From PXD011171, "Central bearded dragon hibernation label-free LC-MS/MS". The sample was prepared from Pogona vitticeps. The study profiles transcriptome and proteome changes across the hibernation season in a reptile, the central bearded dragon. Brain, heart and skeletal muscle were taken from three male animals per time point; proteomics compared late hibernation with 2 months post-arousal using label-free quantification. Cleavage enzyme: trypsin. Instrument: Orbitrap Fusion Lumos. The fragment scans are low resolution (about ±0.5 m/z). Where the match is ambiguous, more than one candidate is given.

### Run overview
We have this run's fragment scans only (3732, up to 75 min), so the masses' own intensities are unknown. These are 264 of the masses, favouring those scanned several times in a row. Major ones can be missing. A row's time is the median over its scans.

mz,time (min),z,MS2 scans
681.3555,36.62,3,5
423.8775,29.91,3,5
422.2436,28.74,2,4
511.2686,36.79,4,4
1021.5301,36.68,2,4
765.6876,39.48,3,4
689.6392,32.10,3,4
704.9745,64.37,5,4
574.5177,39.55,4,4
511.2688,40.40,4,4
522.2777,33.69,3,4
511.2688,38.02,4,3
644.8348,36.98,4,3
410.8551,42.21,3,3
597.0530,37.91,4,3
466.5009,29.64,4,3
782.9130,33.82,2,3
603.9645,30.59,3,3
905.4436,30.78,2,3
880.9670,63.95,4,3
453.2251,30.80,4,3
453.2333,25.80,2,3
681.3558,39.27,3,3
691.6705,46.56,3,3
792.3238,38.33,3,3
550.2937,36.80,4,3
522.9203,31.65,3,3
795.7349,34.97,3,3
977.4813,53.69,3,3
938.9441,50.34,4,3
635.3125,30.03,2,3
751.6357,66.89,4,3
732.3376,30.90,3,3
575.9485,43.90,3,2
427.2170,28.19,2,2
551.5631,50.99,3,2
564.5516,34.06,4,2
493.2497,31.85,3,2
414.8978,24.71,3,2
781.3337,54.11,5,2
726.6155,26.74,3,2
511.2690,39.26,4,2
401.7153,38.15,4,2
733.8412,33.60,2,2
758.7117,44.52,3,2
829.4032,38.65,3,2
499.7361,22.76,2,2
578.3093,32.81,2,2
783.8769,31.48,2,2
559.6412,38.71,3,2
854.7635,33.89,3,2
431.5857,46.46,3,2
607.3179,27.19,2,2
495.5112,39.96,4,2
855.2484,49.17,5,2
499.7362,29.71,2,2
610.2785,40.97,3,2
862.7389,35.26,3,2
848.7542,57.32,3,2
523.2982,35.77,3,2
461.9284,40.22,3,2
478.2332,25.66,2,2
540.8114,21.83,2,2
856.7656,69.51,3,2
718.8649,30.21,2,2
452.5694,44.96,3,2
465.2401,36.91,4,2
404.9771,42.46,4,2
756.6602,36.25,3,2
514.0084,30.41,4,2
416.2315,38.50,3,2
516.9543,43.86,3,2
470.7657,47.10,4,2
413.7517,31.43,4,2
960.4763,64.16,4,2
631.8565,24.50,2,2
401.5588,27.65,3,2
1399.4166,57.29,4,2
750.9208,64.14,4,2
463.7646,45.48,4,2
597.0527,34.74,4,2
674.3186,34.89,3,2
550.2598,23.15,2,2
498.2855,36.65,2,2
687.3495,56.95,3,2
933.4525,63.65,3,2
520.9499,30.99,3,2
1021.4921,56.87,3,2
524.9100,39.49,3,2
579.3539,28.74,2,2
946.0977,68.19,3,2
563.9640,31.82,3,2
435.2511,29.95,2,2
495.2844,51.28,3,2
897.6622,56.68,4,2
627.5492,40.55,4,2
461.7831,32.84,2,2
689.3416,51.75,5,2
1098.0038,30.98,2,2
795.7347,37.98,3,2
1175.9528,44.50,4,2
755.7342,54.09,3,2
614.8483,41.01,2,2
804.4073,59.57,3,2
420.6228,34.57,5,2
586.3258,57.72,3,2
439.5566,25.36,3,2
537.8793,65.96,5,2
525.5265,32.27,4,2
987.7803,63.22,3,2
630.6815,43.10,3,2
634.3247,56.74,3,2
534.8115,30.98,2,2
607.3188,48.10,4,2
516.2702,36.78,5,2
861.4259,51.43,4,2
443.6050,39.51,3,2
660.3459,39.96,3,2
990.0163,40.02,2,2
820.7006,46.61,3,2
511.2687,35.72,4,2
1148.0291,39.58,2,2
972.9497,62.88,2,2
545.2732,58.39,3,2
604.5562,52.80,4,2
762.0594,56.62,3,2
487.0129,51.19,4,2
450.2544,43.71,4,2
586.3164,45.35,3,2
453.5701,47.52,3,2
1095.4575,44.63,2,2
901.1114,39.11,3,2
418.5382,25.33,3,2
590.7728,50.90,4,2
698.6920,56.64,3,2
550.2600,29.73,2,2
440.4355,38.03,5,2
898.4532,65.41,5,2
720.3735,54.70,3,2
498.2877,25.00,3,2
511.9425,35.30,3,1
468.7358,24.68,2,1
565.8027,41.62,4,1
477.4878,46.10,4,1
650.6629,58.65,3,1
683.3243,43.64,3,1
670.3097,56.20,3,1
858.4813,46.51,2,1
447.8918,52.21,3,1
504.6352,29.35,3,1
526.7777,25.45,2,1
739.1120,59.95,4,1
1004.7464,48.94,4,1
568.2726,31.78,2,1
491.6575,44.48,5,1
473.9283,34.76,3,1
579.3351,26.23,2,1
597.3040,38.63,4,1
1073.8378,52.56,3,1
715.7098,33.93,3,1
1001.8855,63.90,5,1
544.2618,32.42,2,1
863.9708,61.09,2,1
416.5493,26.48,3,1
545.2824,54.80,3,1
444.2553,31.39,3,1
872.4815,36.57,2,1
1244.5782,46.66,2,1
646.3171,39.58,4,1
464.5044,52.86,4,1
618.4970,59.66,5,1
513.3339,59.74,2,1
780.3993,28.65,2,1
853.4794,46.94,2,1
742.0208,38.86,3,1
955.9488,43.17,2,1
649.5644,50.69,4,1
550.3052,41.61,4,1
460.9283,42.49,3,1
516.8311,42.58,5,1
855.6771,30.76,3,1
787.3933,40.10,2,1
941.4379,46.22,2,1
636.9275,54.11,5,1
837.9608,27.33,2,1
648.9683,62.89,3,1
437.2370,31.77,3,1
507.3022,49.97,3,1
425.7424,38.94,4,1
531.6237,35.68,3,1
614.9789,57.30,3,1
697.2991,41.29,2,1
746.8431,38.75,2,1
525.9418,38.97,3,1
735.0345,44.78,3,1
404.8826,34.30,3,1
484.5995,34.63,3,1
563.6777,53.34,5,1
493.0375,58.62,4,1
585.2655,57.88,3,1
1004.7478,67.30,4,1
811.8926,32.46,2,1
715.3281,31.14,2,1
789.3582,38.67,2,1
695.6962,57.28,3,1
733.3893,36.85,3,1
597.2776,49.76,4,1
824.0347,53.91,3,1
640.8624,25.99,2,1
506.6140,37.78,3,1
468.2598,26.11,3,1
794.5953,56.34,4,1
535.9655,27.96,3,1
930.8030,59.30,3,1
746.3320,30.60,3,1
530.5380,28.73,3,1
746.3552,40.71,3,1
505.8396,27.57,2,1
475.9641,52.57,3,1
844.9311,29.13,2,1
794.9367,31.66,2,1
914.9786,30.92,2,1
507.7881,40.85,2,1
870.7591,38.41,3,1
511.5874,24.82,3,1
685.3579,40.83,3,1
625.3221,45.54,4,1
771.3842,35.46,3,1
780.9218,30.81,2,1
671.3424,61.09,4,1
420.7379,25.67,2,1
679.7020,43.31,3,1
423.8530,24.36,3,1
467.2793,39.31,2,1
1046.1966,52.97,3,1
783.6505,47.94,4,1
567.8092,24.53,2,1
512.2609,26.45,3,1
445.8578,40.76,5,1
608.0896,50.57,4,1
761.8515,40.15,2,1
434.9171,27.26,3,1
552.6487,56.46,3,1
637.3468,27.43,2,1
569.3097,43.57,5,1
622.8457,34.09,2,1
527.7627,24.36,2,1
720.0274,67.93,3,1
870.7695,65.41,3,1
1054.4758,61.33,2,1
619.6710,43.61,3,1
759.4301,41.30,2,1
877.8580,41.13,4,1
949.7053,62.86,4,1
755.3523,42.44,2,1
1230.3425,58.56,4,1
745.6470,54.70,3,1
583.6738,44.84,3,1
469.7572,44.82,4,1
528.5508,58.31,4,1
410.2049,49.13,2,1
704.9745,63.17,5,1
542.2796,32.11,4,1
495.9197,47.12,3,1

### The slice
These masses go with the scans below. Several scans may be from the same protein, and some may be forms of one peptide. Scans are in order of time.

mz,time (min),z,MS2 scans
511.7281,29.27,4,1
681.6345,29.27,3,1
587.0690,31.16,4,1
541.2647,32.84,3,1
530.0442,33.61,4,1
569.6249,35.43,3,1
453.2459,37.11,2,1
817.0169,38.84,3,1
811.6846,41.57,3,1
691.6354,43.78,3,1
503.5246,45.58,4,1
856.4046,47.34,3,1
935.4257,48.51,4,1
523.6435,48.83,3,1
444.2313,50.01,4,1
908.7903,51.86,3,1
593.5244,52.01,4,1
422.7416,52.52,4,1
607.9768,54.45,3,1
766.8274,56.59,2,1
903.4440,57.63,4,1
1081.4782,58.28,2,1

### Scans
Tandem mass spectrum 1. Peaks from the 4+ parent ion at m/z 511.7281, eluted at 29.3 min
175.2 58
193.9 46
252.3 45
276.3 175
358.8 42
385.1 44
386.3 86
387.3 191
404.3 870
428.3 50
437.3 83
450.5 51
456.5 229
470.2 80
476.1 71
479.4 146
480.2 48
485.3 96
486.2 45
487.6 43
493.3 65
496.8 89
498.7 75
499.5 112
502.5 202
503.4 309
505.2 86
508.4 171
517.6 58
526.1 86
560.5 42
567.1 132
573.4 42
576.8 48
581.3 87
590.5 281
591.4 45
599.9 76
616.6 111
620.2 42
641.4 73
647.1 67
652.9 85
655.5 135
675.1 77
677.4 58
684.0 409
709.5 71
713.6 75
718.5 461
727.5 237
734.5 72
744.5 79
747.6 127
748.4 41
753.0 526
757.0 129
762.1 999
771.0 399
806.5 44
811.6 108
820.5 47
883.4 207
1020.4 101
Leading candidate: SC[+57.0215]DRINHHC[+57.0215]EGSSVQTR at M+1, probability 99%
Protein: Thrombospondin-1 isoform X1 (THBS1, A0A6J0TZG4)
Fragment ions:
y1+	175.2
y4++	252.3
y2+	276.3
y3-H2O+	386.3
y3-NH3+	387.3
y3+	404.3
b10+++	437.3
b11+++	456.5
y4-H2O+ or b12+++	485.3
y4+	503.4
y5-NH3+	573.4
y5+	590.5
y5+ iso1	591.4
y16+++	652.9
b10++	655.5
y6+	677.4
b11++	684.0
b12-H2O++	718.5
b12++	727.5
y7+	734.5
b13-H2O++	762.1
b13++	771.0
b14-H2O++	811.6
b14++	820.5
b7+	883.4
b8+	1020.4

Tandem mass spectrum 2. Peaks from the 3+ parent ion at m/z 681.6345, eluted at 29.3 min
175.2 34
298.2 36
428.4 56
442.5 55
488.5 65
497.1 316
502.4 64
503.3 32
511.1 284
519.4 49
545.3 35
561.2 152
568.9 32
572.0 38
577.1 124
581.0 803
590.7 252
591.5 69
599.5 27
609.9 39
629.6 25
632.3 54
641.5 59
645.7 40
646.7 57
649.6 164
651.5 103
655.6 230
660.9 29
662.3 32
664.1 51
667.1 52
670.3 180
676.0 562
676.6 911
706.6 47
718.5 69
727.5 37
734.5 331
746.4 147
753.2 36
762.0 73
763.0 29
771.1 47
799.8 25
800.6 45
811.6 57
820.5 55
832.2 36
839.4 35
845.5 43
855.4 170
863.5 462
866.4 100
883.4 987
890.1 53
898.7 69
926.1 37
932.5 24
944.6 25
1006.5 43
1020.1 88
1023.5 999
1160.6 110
Leading candidate: SC[+57.0215]DRINHHC[+57.0215]EGSSVQTR, probability 99%
Protein: Thrombospondin-1 isoform X1 (THBS1, A0A6J0TZG4)
Fragment ions:
y1+	175.2
b8++	511.1
b4+	519.4
y14+++	561.2
y10++	581.0
b9++	590.7
b5+	632.3
y11++	649.6
b10++	655.6
precursor-H2O+++	676.0
y12++	706.6
b12++	727.5
y7+	734.5
b6+	746.4
b13++	771.1
b14++	820.5
y8-H2O+	845.5
a7+	855.4
y8+	863.5
b7-NH3+	866.4
b7+	883.4
y15++	898.7
y9-NH3+	1006.5
y9+	1023.5
y10+	1160.6

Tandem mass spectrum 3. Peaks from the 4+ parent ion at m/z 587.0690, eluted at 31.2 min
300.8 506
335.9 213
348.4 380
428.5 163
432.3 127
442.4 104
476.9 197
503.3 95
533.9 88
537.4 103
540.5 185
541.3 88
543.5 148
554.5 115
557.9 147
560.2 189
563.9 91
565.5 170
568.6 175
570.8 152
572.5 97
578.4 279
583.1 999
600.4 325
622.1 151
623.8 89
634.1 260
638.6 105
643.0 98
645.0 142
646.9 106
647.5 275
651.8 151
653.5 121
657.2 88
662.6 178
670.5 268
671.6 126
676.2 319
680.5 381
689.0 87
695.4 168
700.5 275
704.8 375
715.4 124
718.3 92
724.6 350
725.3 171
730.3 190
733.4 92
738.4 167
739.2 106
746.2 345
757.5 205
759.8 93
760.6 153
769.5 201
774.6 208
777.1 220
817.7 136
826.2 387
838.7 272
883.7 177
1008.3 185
Leading candidate: IGRRPDQQQPQGEGKPIERR, probability 99%
Protein: SERPINE1 mRNA-binding protein 1 isoform X1 (SERBP1, A0A6J0TVA7)
Fragment ions:
b6++	348.4
b9++	540.5
y11++	634.1
y5+	670.5
y5+ iso1	671.6
b6+	695.4
b19+++	724.6
b13++	746.2
b14++	774.6
y14++	826.2
b15++	838.7
y15++	883.7
b18++	1008.3

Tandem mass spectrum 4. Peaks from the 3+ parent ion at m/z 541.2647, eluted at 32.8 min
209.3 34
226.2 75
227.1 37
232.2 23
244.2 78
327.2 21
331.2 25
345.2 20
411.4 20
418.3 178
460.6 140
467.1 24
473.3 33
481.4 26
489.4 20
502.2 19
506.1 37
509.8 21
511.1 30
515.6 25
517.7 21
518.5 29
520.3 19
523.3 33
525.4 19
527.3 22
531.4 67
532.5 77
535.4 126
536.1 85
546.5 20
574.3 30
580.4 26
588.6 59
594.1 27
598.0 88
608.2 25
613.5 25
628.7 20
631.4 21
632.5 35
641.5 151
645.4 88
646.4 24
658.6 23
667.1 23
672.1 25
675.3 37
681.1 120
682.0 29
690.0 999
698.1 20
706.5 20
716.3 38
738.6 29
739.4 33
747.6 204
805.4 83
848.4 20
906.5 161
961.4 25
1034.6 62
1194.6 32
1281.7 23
Leading candidate: KDPSC[+57.0215]KTC[+57.0215]NISVGR, probability 99%
Protein: Phytanoyl-CoA hydroxylase-interacting protein-like isoform X1 (PHYHIPL, A0ABM5G0R1)
Fragment ions:
b2-H2O+	226.2
y2+	232.2
b2+	244.2
y3+	331.2
y4+	418.3
y12+++	460.6
y5+	531.4
precursor-H2O+++	535.4
y10++	598.0
y11++	641.5
y6+	645.4
y12-H2O++	681.1
y12++	690.0
y13++	747.6
y7+	805.4
y8+	906.5
y9+	1034.6
y10+	1194.6
y11+	1281.7

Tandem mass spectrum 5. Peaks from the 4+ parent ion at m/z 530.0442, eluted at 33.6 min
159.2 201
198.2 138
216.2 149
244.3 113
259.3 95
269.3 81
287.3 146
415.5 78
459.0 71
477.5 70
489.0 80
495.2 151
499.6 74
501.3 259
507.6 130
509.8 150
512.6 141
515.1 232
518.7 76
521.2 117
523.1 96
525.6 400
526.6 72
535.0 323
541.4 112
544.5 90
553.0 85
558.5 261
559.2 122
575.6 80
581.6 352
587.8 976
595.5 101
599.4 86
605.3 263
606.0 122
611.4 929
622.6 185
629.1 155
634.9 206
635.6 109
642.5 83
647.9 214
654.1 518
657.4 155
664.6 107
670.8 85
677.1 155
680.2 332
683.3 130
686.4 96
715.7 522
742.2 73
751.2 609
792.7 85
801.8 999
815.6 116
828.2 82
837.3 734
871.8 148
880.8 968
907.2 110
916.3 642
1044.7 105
Leading candidate: unassigned

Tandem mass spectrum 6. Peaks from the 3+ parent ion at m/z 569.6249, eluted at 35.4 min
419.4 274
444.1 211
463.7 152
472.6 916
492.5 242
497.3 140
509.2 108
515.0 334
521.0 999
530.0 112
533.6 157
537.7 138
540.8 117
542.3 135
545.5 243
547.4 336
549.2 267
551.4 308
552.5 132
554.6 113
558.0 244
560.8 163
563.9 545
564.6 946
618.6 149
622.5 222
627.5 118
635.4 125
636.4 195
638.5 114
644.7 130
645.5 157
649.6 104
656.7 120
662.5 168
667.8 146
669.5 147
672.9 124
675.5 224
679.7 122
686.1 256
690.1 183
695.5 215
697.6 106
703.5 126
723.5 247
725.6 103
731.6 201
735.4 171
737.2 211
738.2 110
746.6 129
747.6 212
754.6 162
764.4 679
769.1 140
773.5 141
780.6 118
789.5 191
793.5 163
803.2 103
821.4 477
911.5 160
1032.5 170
Leading candidate: not identified

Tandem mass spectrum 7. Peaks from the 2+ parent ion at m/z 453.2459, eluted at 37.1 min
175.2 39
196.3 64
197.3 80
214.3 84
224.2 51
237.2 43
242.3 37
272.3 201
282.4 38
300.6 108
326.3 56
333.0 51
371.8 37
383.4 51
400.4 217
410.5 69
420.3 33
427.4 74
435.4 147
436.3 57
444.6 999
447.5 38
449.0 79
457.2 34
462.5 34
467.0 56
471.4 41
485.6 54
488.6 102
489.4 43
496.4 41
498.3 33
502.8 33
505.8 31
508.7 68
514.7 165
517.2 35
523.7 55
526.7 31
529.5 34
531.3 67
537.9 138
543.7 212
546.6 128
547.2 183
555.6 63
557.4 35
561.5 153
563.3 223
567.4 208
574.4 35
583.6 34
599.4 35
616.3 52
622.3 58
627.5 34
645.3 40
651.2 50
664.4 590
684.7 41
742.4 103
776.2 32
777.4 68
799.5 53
Leading candidate: QLTYQPR, probability 90%
Protein: Cytochrome c1, heme protein, mitochondrial (CYC1, A0ABM5GD50)
Fragment ions:
y1+	175.2
a2+	214.3
b2-H2O+	224.2
b2+	242.3
y2+	272.3
b3-NH3+	326.3
y3+	400.4
precursor-H2O++	444.6
y4+	563.3
b5-H2O+	616.3
y5+	664.4
y6+	777.4

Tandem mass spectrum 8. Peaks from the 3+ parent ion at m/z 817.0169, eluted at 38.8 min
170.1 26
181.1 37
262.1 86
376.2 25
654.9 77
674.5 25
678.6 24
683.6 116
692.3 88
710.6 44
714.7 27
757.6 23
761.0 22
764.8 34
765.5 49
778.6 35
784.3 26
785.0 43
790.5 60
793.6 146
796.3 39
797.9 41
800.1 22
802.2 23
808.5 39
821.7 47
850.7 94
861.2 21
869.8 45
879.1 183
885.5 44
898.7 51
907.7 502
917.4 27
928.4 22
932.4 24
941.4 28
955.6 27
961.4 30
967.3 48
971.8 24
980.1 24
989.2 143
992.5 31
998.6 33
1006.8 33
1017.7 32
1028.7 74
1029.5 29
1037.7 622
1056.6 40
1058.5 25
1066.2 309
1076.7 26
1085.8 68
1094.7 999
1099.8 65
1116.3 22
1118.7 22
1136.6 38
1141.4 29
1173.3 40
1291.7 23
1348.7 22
Leading candidate: NM[+15.9949]GGPYGGGNYGPGGSGGSGGYGGRSR, probability 90%
Protein: Heterogeneous nuclear ribonucleoproteins A2/B1 isoform X3 (HNRNPA2B1, A0A6J0SJE1)
Fragment ions:
y2+ or b2+	262.1
b4+	376.2
y15++	654.9
y16++	683.6
y23+++	692.3
y17++	764.8
y19++	850.7
y20++	879.1
y21++	907.7
y22++	989.2
y11-H2O+	992.5
y23++	1037.7
y24++	1066.2
y25++ or b25++	1094.7
b12+	1141.4

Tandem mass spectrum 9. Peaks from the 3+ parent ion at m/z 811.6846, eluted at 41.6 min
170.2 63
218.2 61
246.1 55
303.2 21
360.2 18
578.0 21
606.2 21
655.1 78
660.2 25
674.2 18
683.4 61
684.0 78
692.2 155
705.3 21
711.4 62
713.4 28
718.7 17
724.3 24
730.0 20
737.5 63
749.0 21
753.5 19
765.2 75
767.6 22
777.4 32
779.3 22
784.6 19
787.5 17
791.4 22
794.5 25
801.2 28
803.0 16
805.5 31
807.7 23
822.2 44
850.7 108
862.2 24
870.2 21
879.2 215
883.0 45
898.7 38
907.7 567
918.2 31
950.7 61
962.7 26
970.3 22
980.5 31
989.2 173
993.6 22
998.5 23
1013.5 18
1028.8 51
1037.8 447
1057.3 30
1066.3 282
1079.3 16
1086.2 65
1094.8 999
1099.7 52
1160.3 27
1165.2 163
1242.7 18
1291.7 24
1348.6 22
Relative to scan 8, this peptide measures about 16.00 Da lighter. Recurring here: scan 8's y16++, y19++, y20++, y21++, y22++, y23++, y23+++ and y24++. Moved by the same mass: that scan's b4+ to 360.2.
Leading candidate: NMGGPYGGGNYGPGGSGGSGGYGGRSR, probability 99%
Protein: Heterogeneous nuclear ribonucleoproteins A2/B1 isoform X3 (HNRNPA2B1, A0A6J0SJE1)
Fragment ions:
a2+	218.2
b2+	246.1
b3+	303.2
b4+	360.2
y13++	578.0
y15++	655.1
y16++	683.4
y23+++	692.2
y19++	850.7
y20++	879.2
y21++	907.7
y22++	989.2
y23++	1037.8
y24++	1066.3
y25++	1094.8
y16-NH3+	1348.6

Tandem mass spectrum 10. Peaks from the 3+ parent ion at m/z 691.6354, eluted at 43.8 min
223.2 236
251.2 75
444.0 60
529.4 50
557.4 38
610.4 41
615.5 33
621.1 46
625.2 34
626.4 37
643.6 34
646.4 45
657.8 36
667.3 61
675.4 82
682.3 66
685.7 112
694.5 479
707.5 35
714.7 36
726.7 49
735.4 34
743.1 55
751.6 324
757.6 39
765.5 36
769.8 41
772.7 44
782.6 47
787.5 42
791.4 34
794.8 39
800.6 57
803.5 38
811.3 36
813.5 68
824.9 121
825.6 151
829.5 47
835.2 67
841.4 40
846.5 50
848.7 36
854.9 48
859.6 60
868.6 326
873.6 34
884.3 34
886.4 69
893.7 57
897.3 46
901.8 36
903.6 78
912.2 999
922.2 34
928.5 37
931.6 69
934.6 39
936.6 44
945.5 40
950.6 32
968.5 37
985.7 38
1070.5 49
Leading candidate: SYSSFNPAMSDSNRPPC[+57.0215]R, probability 99%
Protein: Carboxypeptidase E (CPE, A0ABM5GIU5)
Fragment ions:
a2+	223.2
b2+	251.2
y4+	529.4
y10++	610.4
y12++	694.5
y13++	751.6
b7-H2O+	765.5
y14++	824.9
y15++	868.6
y7+	886.4
y16++	912.2

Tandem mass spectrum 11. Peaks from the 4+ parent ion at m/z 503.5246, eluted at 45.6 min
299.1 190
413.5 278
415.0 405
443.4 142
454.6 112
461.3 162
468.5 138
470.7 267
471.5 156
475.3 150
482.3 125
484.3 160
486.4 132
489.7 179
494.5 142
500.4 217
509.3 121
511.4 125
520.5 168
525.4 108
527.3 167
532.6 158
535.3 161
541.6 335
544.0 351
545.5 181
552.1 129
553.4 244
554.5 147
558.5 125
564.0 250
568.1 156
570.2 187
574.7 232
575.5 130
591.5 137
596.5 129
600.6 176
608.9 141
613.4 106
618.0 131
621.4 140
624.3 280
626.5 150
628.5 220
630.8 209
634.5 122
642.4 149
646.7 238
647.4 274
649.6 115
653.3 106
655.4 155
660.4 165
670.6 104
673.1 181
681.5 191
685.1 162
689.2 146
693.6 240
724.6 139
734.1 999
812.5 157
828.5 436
Leading candidate: LKTSPVEGLSGNPADLEKR, probability 99%
Protein: Calcium-transporting ATPase (ATP2B4, A0ABM5G715)
Fragment ions:
y7++	415.0
y9++	500.4
b5+ or y4-H2O+	527.3
y10++	544.0
y4+	545.5
y11++	600.6
b6+	626.5
y5+	660.4
y13++	693.6
b15++	734.1
b8+	812.5
y7+	828.5

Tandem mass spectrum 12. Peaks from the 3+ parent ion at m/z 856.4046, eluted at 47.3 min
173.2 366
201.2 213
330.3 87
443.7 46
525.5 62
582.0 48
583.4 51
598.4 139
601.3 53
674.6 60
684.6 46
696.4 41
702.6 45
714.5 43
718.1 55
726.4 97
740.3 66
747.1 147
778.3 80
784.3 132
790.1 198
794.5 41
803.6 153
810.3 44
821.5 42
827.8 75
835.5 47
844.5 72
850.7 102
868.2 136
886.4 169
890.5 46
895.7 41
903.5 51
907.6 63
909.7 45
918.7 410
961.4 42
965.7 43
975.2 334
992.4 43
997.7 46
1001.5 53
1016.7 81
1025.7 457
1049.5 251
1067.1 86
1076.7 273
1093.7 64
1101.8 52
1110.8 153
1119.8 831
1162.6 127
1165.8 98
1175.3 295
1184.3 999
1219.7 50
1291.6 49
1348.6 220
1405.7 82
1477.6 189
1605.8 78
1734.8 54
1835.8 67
Leading candidate: SLESTTLTEKEGEIYC[+57.0215]KGC[+57.0215]YAK, probability 99%
Protein: Cysteine and glycine-rich protein 2 (CSRP2, A0A6J0UGQ3)
Fragment ions:
a2+	173.2
b2+	201.2
b3+	330.3
y7++	443.7
y9++	582.0
y5+	598.4
b7-H2O+	714.5
y18+++	718.1
y6+	726.4
y19+++	747.1
y20+++	790.1
y13-H2O++	794.5
y13++	803.6
precursor-H2O+++	850.7
y14++	868.2
y7+	886.4
y15++	918.7
y16++	975.2
y17-H2O++	1016.7
y17++	1025.7
y8+	1049.5
y18-H2O++	1067.1
y19-H2O++	1110.8
y19++	1119.8
y9+	1162.6
y20-H2O++ or b20++	1175.3
y20++	1184.3
b11+	1219.7
y10+	1291.6
y11+	1348.6
b13+	1405.7
y12+	1477.6
y13+	1605.8
y14+	1734.8
y15+	1835.8

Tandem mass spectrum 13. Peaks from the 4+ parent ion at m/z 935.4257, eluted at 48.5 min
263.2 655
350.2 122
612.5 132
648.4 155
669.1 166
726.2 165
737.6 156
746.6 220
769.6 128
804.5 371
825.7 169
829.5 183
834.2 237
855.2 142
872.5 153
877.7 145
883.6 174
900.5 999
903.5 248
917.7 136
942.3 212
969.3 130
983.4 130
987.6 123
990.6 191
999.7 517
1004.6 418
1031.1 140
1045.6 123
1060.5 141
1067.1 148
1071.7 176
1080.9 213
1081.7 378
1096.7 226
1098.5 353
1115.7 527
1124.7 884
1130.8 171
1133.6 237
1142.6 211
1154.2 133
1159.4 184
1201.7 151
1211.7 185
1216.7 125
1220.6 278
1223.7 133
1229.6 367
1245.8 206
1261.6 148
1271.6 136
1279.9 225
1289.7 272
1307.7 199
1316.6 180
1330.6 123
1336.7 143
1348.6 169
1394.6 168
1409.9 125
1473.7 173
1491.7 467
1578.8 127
Leading candidate: GHYKSQQAPPELNSESEDYSPSSSETVRSPNSPF, probability 98%
Protein: non-specific serine/threonine protein kinase (DCLK1, A0A6J0SWQ0)
Fragment ions:
y2+	263.2
y3+	350.2
b11++	612.5
y6+	648.4
b12++	669.1
b13++	726.2
y14++	746.6
b14++	769.6
y7+	804.5
b7+	829.5
b15++	834.2
a8+	872.5
b16++	877.7
b8+	900.5
y8+	903.5
b17++	942.3
b18-H2O++	990.6
b18++	999.7
y9+	1004.6
b29+++	1060.5
b20-H2O++	1115.7
b20++	1124.7
b31+++	1130.8
y10+	1133.6
b22++	1216.7
y11+	1220.6
b11+	1223.7
y12-H2O+	1289.7
y12+	1307.7
b12+	1336.7
y13+	1394.6
b26-H2O++	1409.9
y14-H2O+	1473.7
y14+	1491.7
y15+	1578.8

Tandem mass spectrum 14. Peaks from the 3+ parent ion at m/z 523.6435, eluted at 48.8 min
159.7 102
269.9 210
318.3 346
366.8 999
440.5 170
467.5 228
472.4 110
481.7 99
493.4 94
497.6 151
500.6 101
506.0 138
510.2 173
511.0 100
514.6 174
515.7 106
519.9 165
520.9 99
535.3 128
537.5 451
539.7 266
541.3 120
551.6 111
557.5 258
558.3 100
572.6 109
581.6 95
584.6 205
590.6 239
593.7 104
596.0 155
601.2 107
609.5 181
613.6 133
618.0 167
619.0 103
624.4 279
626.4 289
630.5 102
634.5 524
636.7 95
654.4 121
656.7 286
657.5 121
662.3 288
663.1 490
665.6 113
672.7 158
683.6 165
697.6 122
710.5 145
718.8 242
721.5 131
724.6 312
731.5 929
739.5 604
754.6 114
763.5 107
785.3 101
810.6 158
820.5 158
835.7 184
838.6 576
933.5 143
Leading candidate: KTPELGIVPPPPAPR, probability 99%
Protein: DENN domain-containing protein 1A isoform X1 (DENND1A, A0A6J0TS66)
Fragment ions:
y9++	472.4
y5+	537.5
y11++	557.5
b6+	626.4
y6+	634.5
y7+	731.5
b7+	739.5
b8+	838.6

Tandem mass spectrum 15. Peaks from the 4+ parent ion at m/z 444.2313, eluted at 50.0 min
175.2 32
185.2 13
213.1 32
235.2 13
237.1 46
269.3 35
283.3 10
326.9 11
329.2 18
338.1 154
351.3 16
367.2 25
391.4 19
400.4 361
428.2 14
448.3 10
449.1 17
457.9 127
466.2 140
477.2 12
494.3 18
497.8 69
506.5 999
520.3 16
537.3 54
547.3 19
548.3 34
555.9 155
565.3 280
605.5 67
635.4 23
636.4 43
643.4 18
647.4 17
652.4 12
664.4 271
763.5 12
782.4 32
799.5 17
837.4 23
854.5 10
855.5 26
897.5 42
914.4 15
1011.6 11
Leading candidate: KTNVLSPHTSGSM[+15.9949]SRR, probability 75%; alternatively something else, probability 25%
Protein: Lysophosphatidic acid receptor 3 (LPAR3, A0A6J0TT19), if the peptide is right
Fragment ions:
y1+	175.2
b2-NH3+	213.1
y3-H2O+	400.4
y4-NH3+	548.3
y4+	565.3
b12++	605.5
y5-NH3+	635.4
y8+	897.5

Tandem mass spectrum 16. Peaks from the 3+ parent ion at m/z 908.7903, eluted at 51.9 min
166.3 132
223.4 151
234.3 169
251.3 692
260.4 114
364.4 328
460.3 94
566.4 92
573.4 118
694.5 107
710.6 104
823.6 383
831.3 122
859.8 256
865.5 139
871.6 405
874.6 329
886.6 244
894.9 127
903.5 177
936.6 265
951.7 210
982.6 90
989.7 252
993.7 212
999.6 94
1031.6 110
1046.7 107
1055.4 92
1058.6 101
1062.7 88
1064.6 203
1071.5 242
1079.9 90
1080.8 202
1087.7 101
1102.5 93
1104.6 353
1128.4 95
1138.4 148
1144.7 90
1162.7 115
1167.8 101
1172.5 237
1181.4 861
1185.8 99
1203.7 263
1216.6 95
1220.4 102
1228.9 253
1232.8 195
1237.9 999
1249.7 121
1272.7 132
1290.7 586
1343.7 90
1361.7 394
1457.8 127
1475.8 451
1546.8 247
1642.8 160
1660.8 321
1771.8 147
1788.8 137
Leading candidate: IHISDQELQNANASVDDSRLEELK, probability 99%
Protein: E1 ubiquitin-activating enzyme (UBA1, A0A6J0U4P9)
Fragment ions:
b2+	251.3
y2+	260.4
b3+	364.4
b5+	566.4
b6+	694.5
b7+	823.6
y15++	831.3
y7+	874.6
y16++	894.9
b8+	936.6
y17++	951.7
y8+	989.7
b9-H2O+	1046.7
b9+	1064.6
y9-NH3+	1087.7
y9+	1104.6
y21++	1181.4
y10-H2O+	1185.8
y10+	1203.7
y22-H2O++	1228.9
y22++	1237.9
b11+	1249.7
y11-H2O+	1272.7
y11+	1290.7
y12+	1361.7
y13-H2O+	1457.8
y13+	1475.8
y14+	1546.8
y15+	1660.8
y16+	1788.8

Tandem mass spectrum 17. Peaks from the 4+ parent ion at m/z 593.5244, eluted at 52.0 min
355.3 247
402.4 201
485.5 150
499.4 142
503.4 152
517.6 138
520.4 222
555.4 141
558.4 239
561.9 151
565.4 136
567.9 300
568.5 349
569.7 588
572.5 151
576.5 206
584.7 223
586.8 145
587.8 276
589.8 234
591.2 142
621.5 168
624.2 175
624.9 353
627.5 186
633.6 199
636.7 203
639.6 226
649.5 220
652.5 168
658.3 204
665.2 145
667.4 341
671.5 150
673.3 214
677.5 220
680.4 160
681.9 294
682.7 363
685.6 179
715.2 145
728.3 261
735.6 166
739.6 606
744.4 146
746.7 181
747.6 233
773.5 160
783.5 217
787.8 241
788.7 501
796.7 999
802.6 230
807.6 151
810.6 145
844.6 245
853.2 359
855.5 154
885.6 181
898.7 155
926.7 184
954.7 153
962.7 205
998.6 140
Leading candidate: SSC[+57.0215]NAFINDDITDDIRC[+57.0215]AKR, probability 90%
Protein: Lysozyme C, milk isozyme-like (LOC140704707, A0ABM5FPR7)
Fragment ions:
y9++	567.9
y10++	624.2
b6+	667.4
y11++	681.9
y12++	739.6
y13++	796.7
y14++	853.2
y15++	926.7

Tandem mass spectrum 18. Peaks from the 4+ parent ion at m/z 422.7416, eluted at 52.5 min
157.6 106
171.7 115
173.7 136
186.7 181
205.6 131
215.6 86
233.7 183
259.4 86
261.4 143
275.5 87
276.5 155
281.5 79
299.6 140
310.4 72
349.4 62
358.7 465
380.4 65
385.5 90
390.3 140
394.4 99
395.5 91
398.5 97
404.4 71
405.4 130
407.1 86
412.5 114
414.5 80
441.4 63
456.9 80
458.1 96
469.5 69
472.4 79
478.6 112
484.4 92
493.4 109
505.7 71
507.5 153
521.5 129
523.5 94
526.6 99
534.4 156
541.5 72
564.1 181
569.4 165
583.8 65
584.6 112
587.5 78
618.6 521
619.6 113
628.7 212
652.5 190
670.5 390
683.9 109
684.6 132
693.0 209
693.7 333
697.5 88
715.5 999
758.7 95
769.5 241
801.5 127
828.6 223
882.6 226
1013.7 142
Leading candidate: ATMEELGKLPPVFKK, probability 99%
Protein: 3-ketoacyl-CoA thiolase, mitochondrial (ACAA2, A0A6J0VCB2)
Fragment ions:
y4++	261.4
y6++	358.7
y3-H2O+	404.4
y9++	507.5
y4+	521.5
y10++	564.1
b11++	584.6
y5+	618.6
y5+ iso1	619.6
y11++	628.7
y12++	693.0
y6-H2O+	697.5
y6+	715.5
y13++	758.7
y7+	828.6
y9+	1013.7

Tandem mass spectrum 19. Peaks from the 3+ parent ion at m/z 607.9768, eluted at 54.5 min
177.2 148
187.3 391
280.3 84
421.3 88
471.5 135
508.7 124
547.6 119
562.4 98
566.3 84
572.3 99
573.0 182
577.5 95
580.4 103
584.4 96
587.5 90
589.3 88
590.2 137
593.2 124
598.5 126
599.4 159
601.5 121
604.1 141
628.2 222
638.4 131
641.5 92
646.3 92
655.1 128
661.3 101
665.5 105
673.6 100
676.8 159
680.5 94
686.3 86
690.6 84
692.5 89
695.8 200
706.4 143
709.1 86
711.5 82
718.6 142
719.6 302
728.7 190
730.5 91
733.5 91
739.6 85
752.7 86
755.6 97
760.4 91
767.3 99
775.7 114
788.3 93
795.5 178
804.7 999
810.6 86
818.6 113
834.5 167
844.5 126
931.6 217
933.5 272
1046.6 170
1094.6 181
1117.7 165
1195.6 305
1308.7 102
Leading candidate: TIGDGNFAIVKEC[+57.0215]IER, probability 99%
Protein: non-specific serine/threonine protein kinase (DCLK1, A0A6J0SWQ0)
Fragment ions:
a2+	187.3
y4+	577.5
y5+	706.4
y12++	718.6
y14++	804.7
y6+	834.5
y7+	933.5
y8+	1046.6
y9+	1117.7

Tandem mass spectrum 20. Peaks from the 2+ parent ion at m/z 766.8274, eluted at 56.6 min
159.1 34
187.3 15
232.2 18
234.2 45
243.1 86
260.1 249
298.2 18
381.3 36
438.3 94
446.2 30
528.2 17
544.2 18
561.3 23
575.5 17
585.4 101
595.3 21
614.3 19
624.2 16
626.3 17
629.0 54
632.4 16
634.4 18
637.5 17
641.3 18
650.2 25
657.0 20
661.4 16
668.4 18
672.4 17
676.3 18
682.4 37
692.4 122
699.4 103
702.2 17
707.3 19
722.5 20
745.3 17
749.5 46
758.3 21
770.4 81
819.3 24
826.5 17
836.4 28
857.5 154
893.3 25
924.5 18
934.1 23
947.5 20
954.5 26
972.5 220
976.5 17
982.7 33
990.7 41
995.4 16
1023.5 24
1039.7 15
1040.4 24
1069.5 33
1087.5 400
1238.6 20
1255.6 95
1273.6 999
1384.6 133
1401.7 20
Leading candidate: MQWDDSANFGFSK, probability 99%
Protein: Amino acid transporter heavy chain SLC3A2 isoform X1 (SLC3A2, A0A6J0TWY0)
Fragment ions:
Imm-W	159.1
y2+	234.2
b2-NH3+	243.1
b2+	260.1
y3+	381.3
y4+	438.3
b3+	446.2
b4+	561.3
y5+	585.4
y6-NH3+	682.4
y12-H2O++	692.4
y6+	699.4
y7+	770.4
y8+	857.5
y9-H2O+	954.5
y9+	972.5
y10-H2O+	1069.5
y10+	1087.5
y11-H2O+	1255.6
y11+	1273.6
y12-NH3+	1384.6

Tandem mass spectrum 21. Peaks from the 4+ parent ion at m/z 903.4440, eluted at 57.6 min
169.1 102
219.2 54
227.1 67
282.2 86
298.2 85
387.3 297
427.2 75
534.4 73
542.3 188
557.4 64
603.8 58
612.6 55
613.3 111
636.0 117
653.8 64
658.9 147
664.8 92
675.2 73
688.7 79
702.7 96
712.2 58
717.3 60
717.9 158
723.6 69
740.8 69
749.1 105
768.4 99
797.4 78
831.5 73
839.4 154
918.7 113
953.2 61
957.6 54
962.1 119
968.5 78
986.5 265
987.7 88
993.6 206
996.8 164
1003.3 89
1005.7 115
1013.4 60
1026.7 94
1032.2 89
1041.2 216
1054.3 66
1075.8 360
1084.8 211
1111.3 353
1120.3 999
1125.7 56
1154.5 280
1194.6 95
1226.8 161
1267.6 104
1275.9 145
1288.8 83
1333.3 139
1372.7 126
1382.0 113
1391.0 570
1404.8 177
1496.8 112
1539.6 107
Leading candidate: TDKLVKEFDVIHAPNQSSASAPDVDDPEAFPALS, probability 99%
Protein: SERPINE1 mRNA-binding protein 1 isoform X1 (SERBP1, A0A6J0TVA7)
Fragment ions:
y2+	219.2
y4+	387.3
y5+	534.4
b5+	557.4
b20+++	723.6
b13++	749.1
y8+	831.5
b16++	918.7
b17-H2O++	953.2
b17++	962.1
b18-H2O++	996.8
b28+++	1003.3
b18++	1005.7
b29+++	1026.7
b19-H2O++	1032.2
b19++	1041.2
b30+++ or b20-H2O++	1075.8
b20++	1084.8
b21-H2O++	1111.3
b21++	1120.3
b24++ or y12+	1275.9
b11+	1288.8
b25++	1333.3
y13+	1372.7
b26-H2O++	1382.0
b26++	1391.0
b13+	1496.8
b29++	1539.6

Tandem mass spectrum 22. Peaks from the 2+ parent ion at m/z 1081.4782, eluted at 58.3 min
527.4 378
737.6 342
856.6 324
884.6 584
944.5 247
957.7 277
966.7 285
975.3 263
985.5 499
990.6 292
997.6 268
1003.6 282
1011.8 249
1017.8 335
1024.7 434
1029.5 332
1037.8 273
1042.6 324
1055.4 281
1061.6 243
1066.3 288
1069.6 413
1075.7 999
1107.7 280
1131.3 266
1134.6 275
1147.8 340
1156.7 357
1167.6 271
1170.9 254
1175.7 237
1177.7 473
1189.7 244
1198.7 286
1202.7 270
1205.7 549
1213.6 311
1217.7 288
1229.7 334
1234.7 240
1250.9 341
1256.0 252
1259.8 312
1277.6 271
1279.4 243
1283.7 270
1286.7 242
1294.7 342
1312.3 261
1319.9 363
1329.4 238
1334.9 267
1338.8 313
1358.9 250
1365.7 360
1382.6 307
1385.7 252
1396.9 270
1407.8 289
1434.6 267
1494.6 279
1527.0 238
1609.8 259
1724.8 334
Leading candidate: GIRAEPLFTGYC[+57.0215]EDDNSAF, probability 99%
Protein: Beta-hexosaminidase (HEXA, A0ABM5EWX1)
Fragment ions:
b5+	527.4
b7+	737.6
a8+	856.6
b8+	884.6
b9+	985.5
b10-H2O+	1024.7
b10+	1042.6
y10+	1177.7
b11+	1205.7
b12+	1365.7
b13+	1494.6
b14+	1609.8
b15+	1724.8

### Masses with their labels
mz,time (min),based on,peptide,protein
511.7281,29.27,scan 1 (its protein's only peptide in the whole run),SC[+57.0215]DRINHHC[+57.0215]EGSSVQTR at M+1,THBS1 (rests on one peptide)
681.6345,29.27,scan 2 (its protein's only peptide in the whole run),SC[+57.0215]DRINHHC[+57.0215]EGSSVQTR,THBS1 (rests on one peptide)
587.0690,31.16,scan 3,IGRRPDQQQPQGEGKPIERR,SERBP1
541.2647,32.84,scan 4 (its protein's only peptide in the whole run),KDPSC[+57.0215]KTC[+57.0215]NISVGR,PHYHIPL (rests on one peptide)
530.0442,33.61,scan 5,not assigned,-
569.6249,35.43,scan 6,not assigned,-
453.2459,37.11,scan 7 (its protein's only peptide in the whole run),QLTYQPR,CYC1 (rests on one peptide)
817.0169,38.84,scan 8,NM[+15.9949]GGPYGGGNYGPGGSGGSGGYGGRSR,HNRNPA2B1
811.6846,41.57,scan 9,NMGGPYGGGNYGPGGSGGSGGYGGRSR,HNRNPA2B1
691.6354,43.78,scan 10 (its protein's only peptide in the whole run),SYSSFNPAMSDSNRPPC[+57.0215]R,CPE (rests on one peptide)
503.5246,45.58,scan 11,LKTSPVEGLSGNPADLEKR,ATP2B4
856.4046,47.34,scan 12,SLESTTLTEKEGEIYC[+57.0215]KGC[+57.0215]YAK,CSRP2
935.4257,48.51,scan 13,GHYKSQQAPPELNSESEDYSPSSSETVRSPNSPF,DCLK1
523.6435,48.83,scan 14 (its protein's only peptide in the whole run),KTPELGIVPPPPAPR,DENND1A (rests on one peptide)
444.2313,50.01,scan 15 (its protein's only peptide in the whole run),KTNVLSPHTSGSM[+15.9949]SRR (uncertain),"LPAR3, if the peptide is right (rests on one peptide)"
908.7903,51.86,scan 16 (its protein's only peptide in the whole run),IHISDQELQNANASVDDSRLEELK,UBA1 (rests on one peptide)
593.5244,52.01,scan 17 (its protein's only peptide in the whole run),SSC[+57.0215]NAFINDDITDDIRC[+57.0215]AKR,"Lysozyme C, milk isozyme-like (A0ABM5FPR7) (rests on one peptide)"
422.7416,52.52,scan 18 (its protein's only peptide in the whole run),ATMEELGKLPPVFKK,ACAA2 (rests on one peptide)
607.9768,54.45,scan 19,TIGDGNFAIVKEC[+57.0215]IER,DCLK1
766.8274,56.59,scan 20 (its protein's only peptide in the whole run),MQWDDSANFGFSK,SLC3A2 (rests on one peptide)
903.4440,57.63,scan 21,TDKLVKEFDVIHAPNQSSASAPDVDDPEAFPALS,SERBP1
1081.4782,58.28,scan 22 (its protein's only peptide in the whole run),GIRAEPLFTGYC[+57.0215]EDDNSAF,HEXA (rests on one peptide)

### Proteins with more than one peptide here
- Scans 3 and 21: 2 peptides of SERPINE1 mRNA-binding protein 1 isoform X1 (SERBP1, A0A6J0TVA7). These scans cover residues 143-162 and 427-460 of its 460 residues.
- Scans 13 and 19: 2 peptides of non-specific serine/threonine protein kinase (DCLK1, A0A6J0SWQ0). These scans cover residues 395-410 and 707-740 of its 740 residues.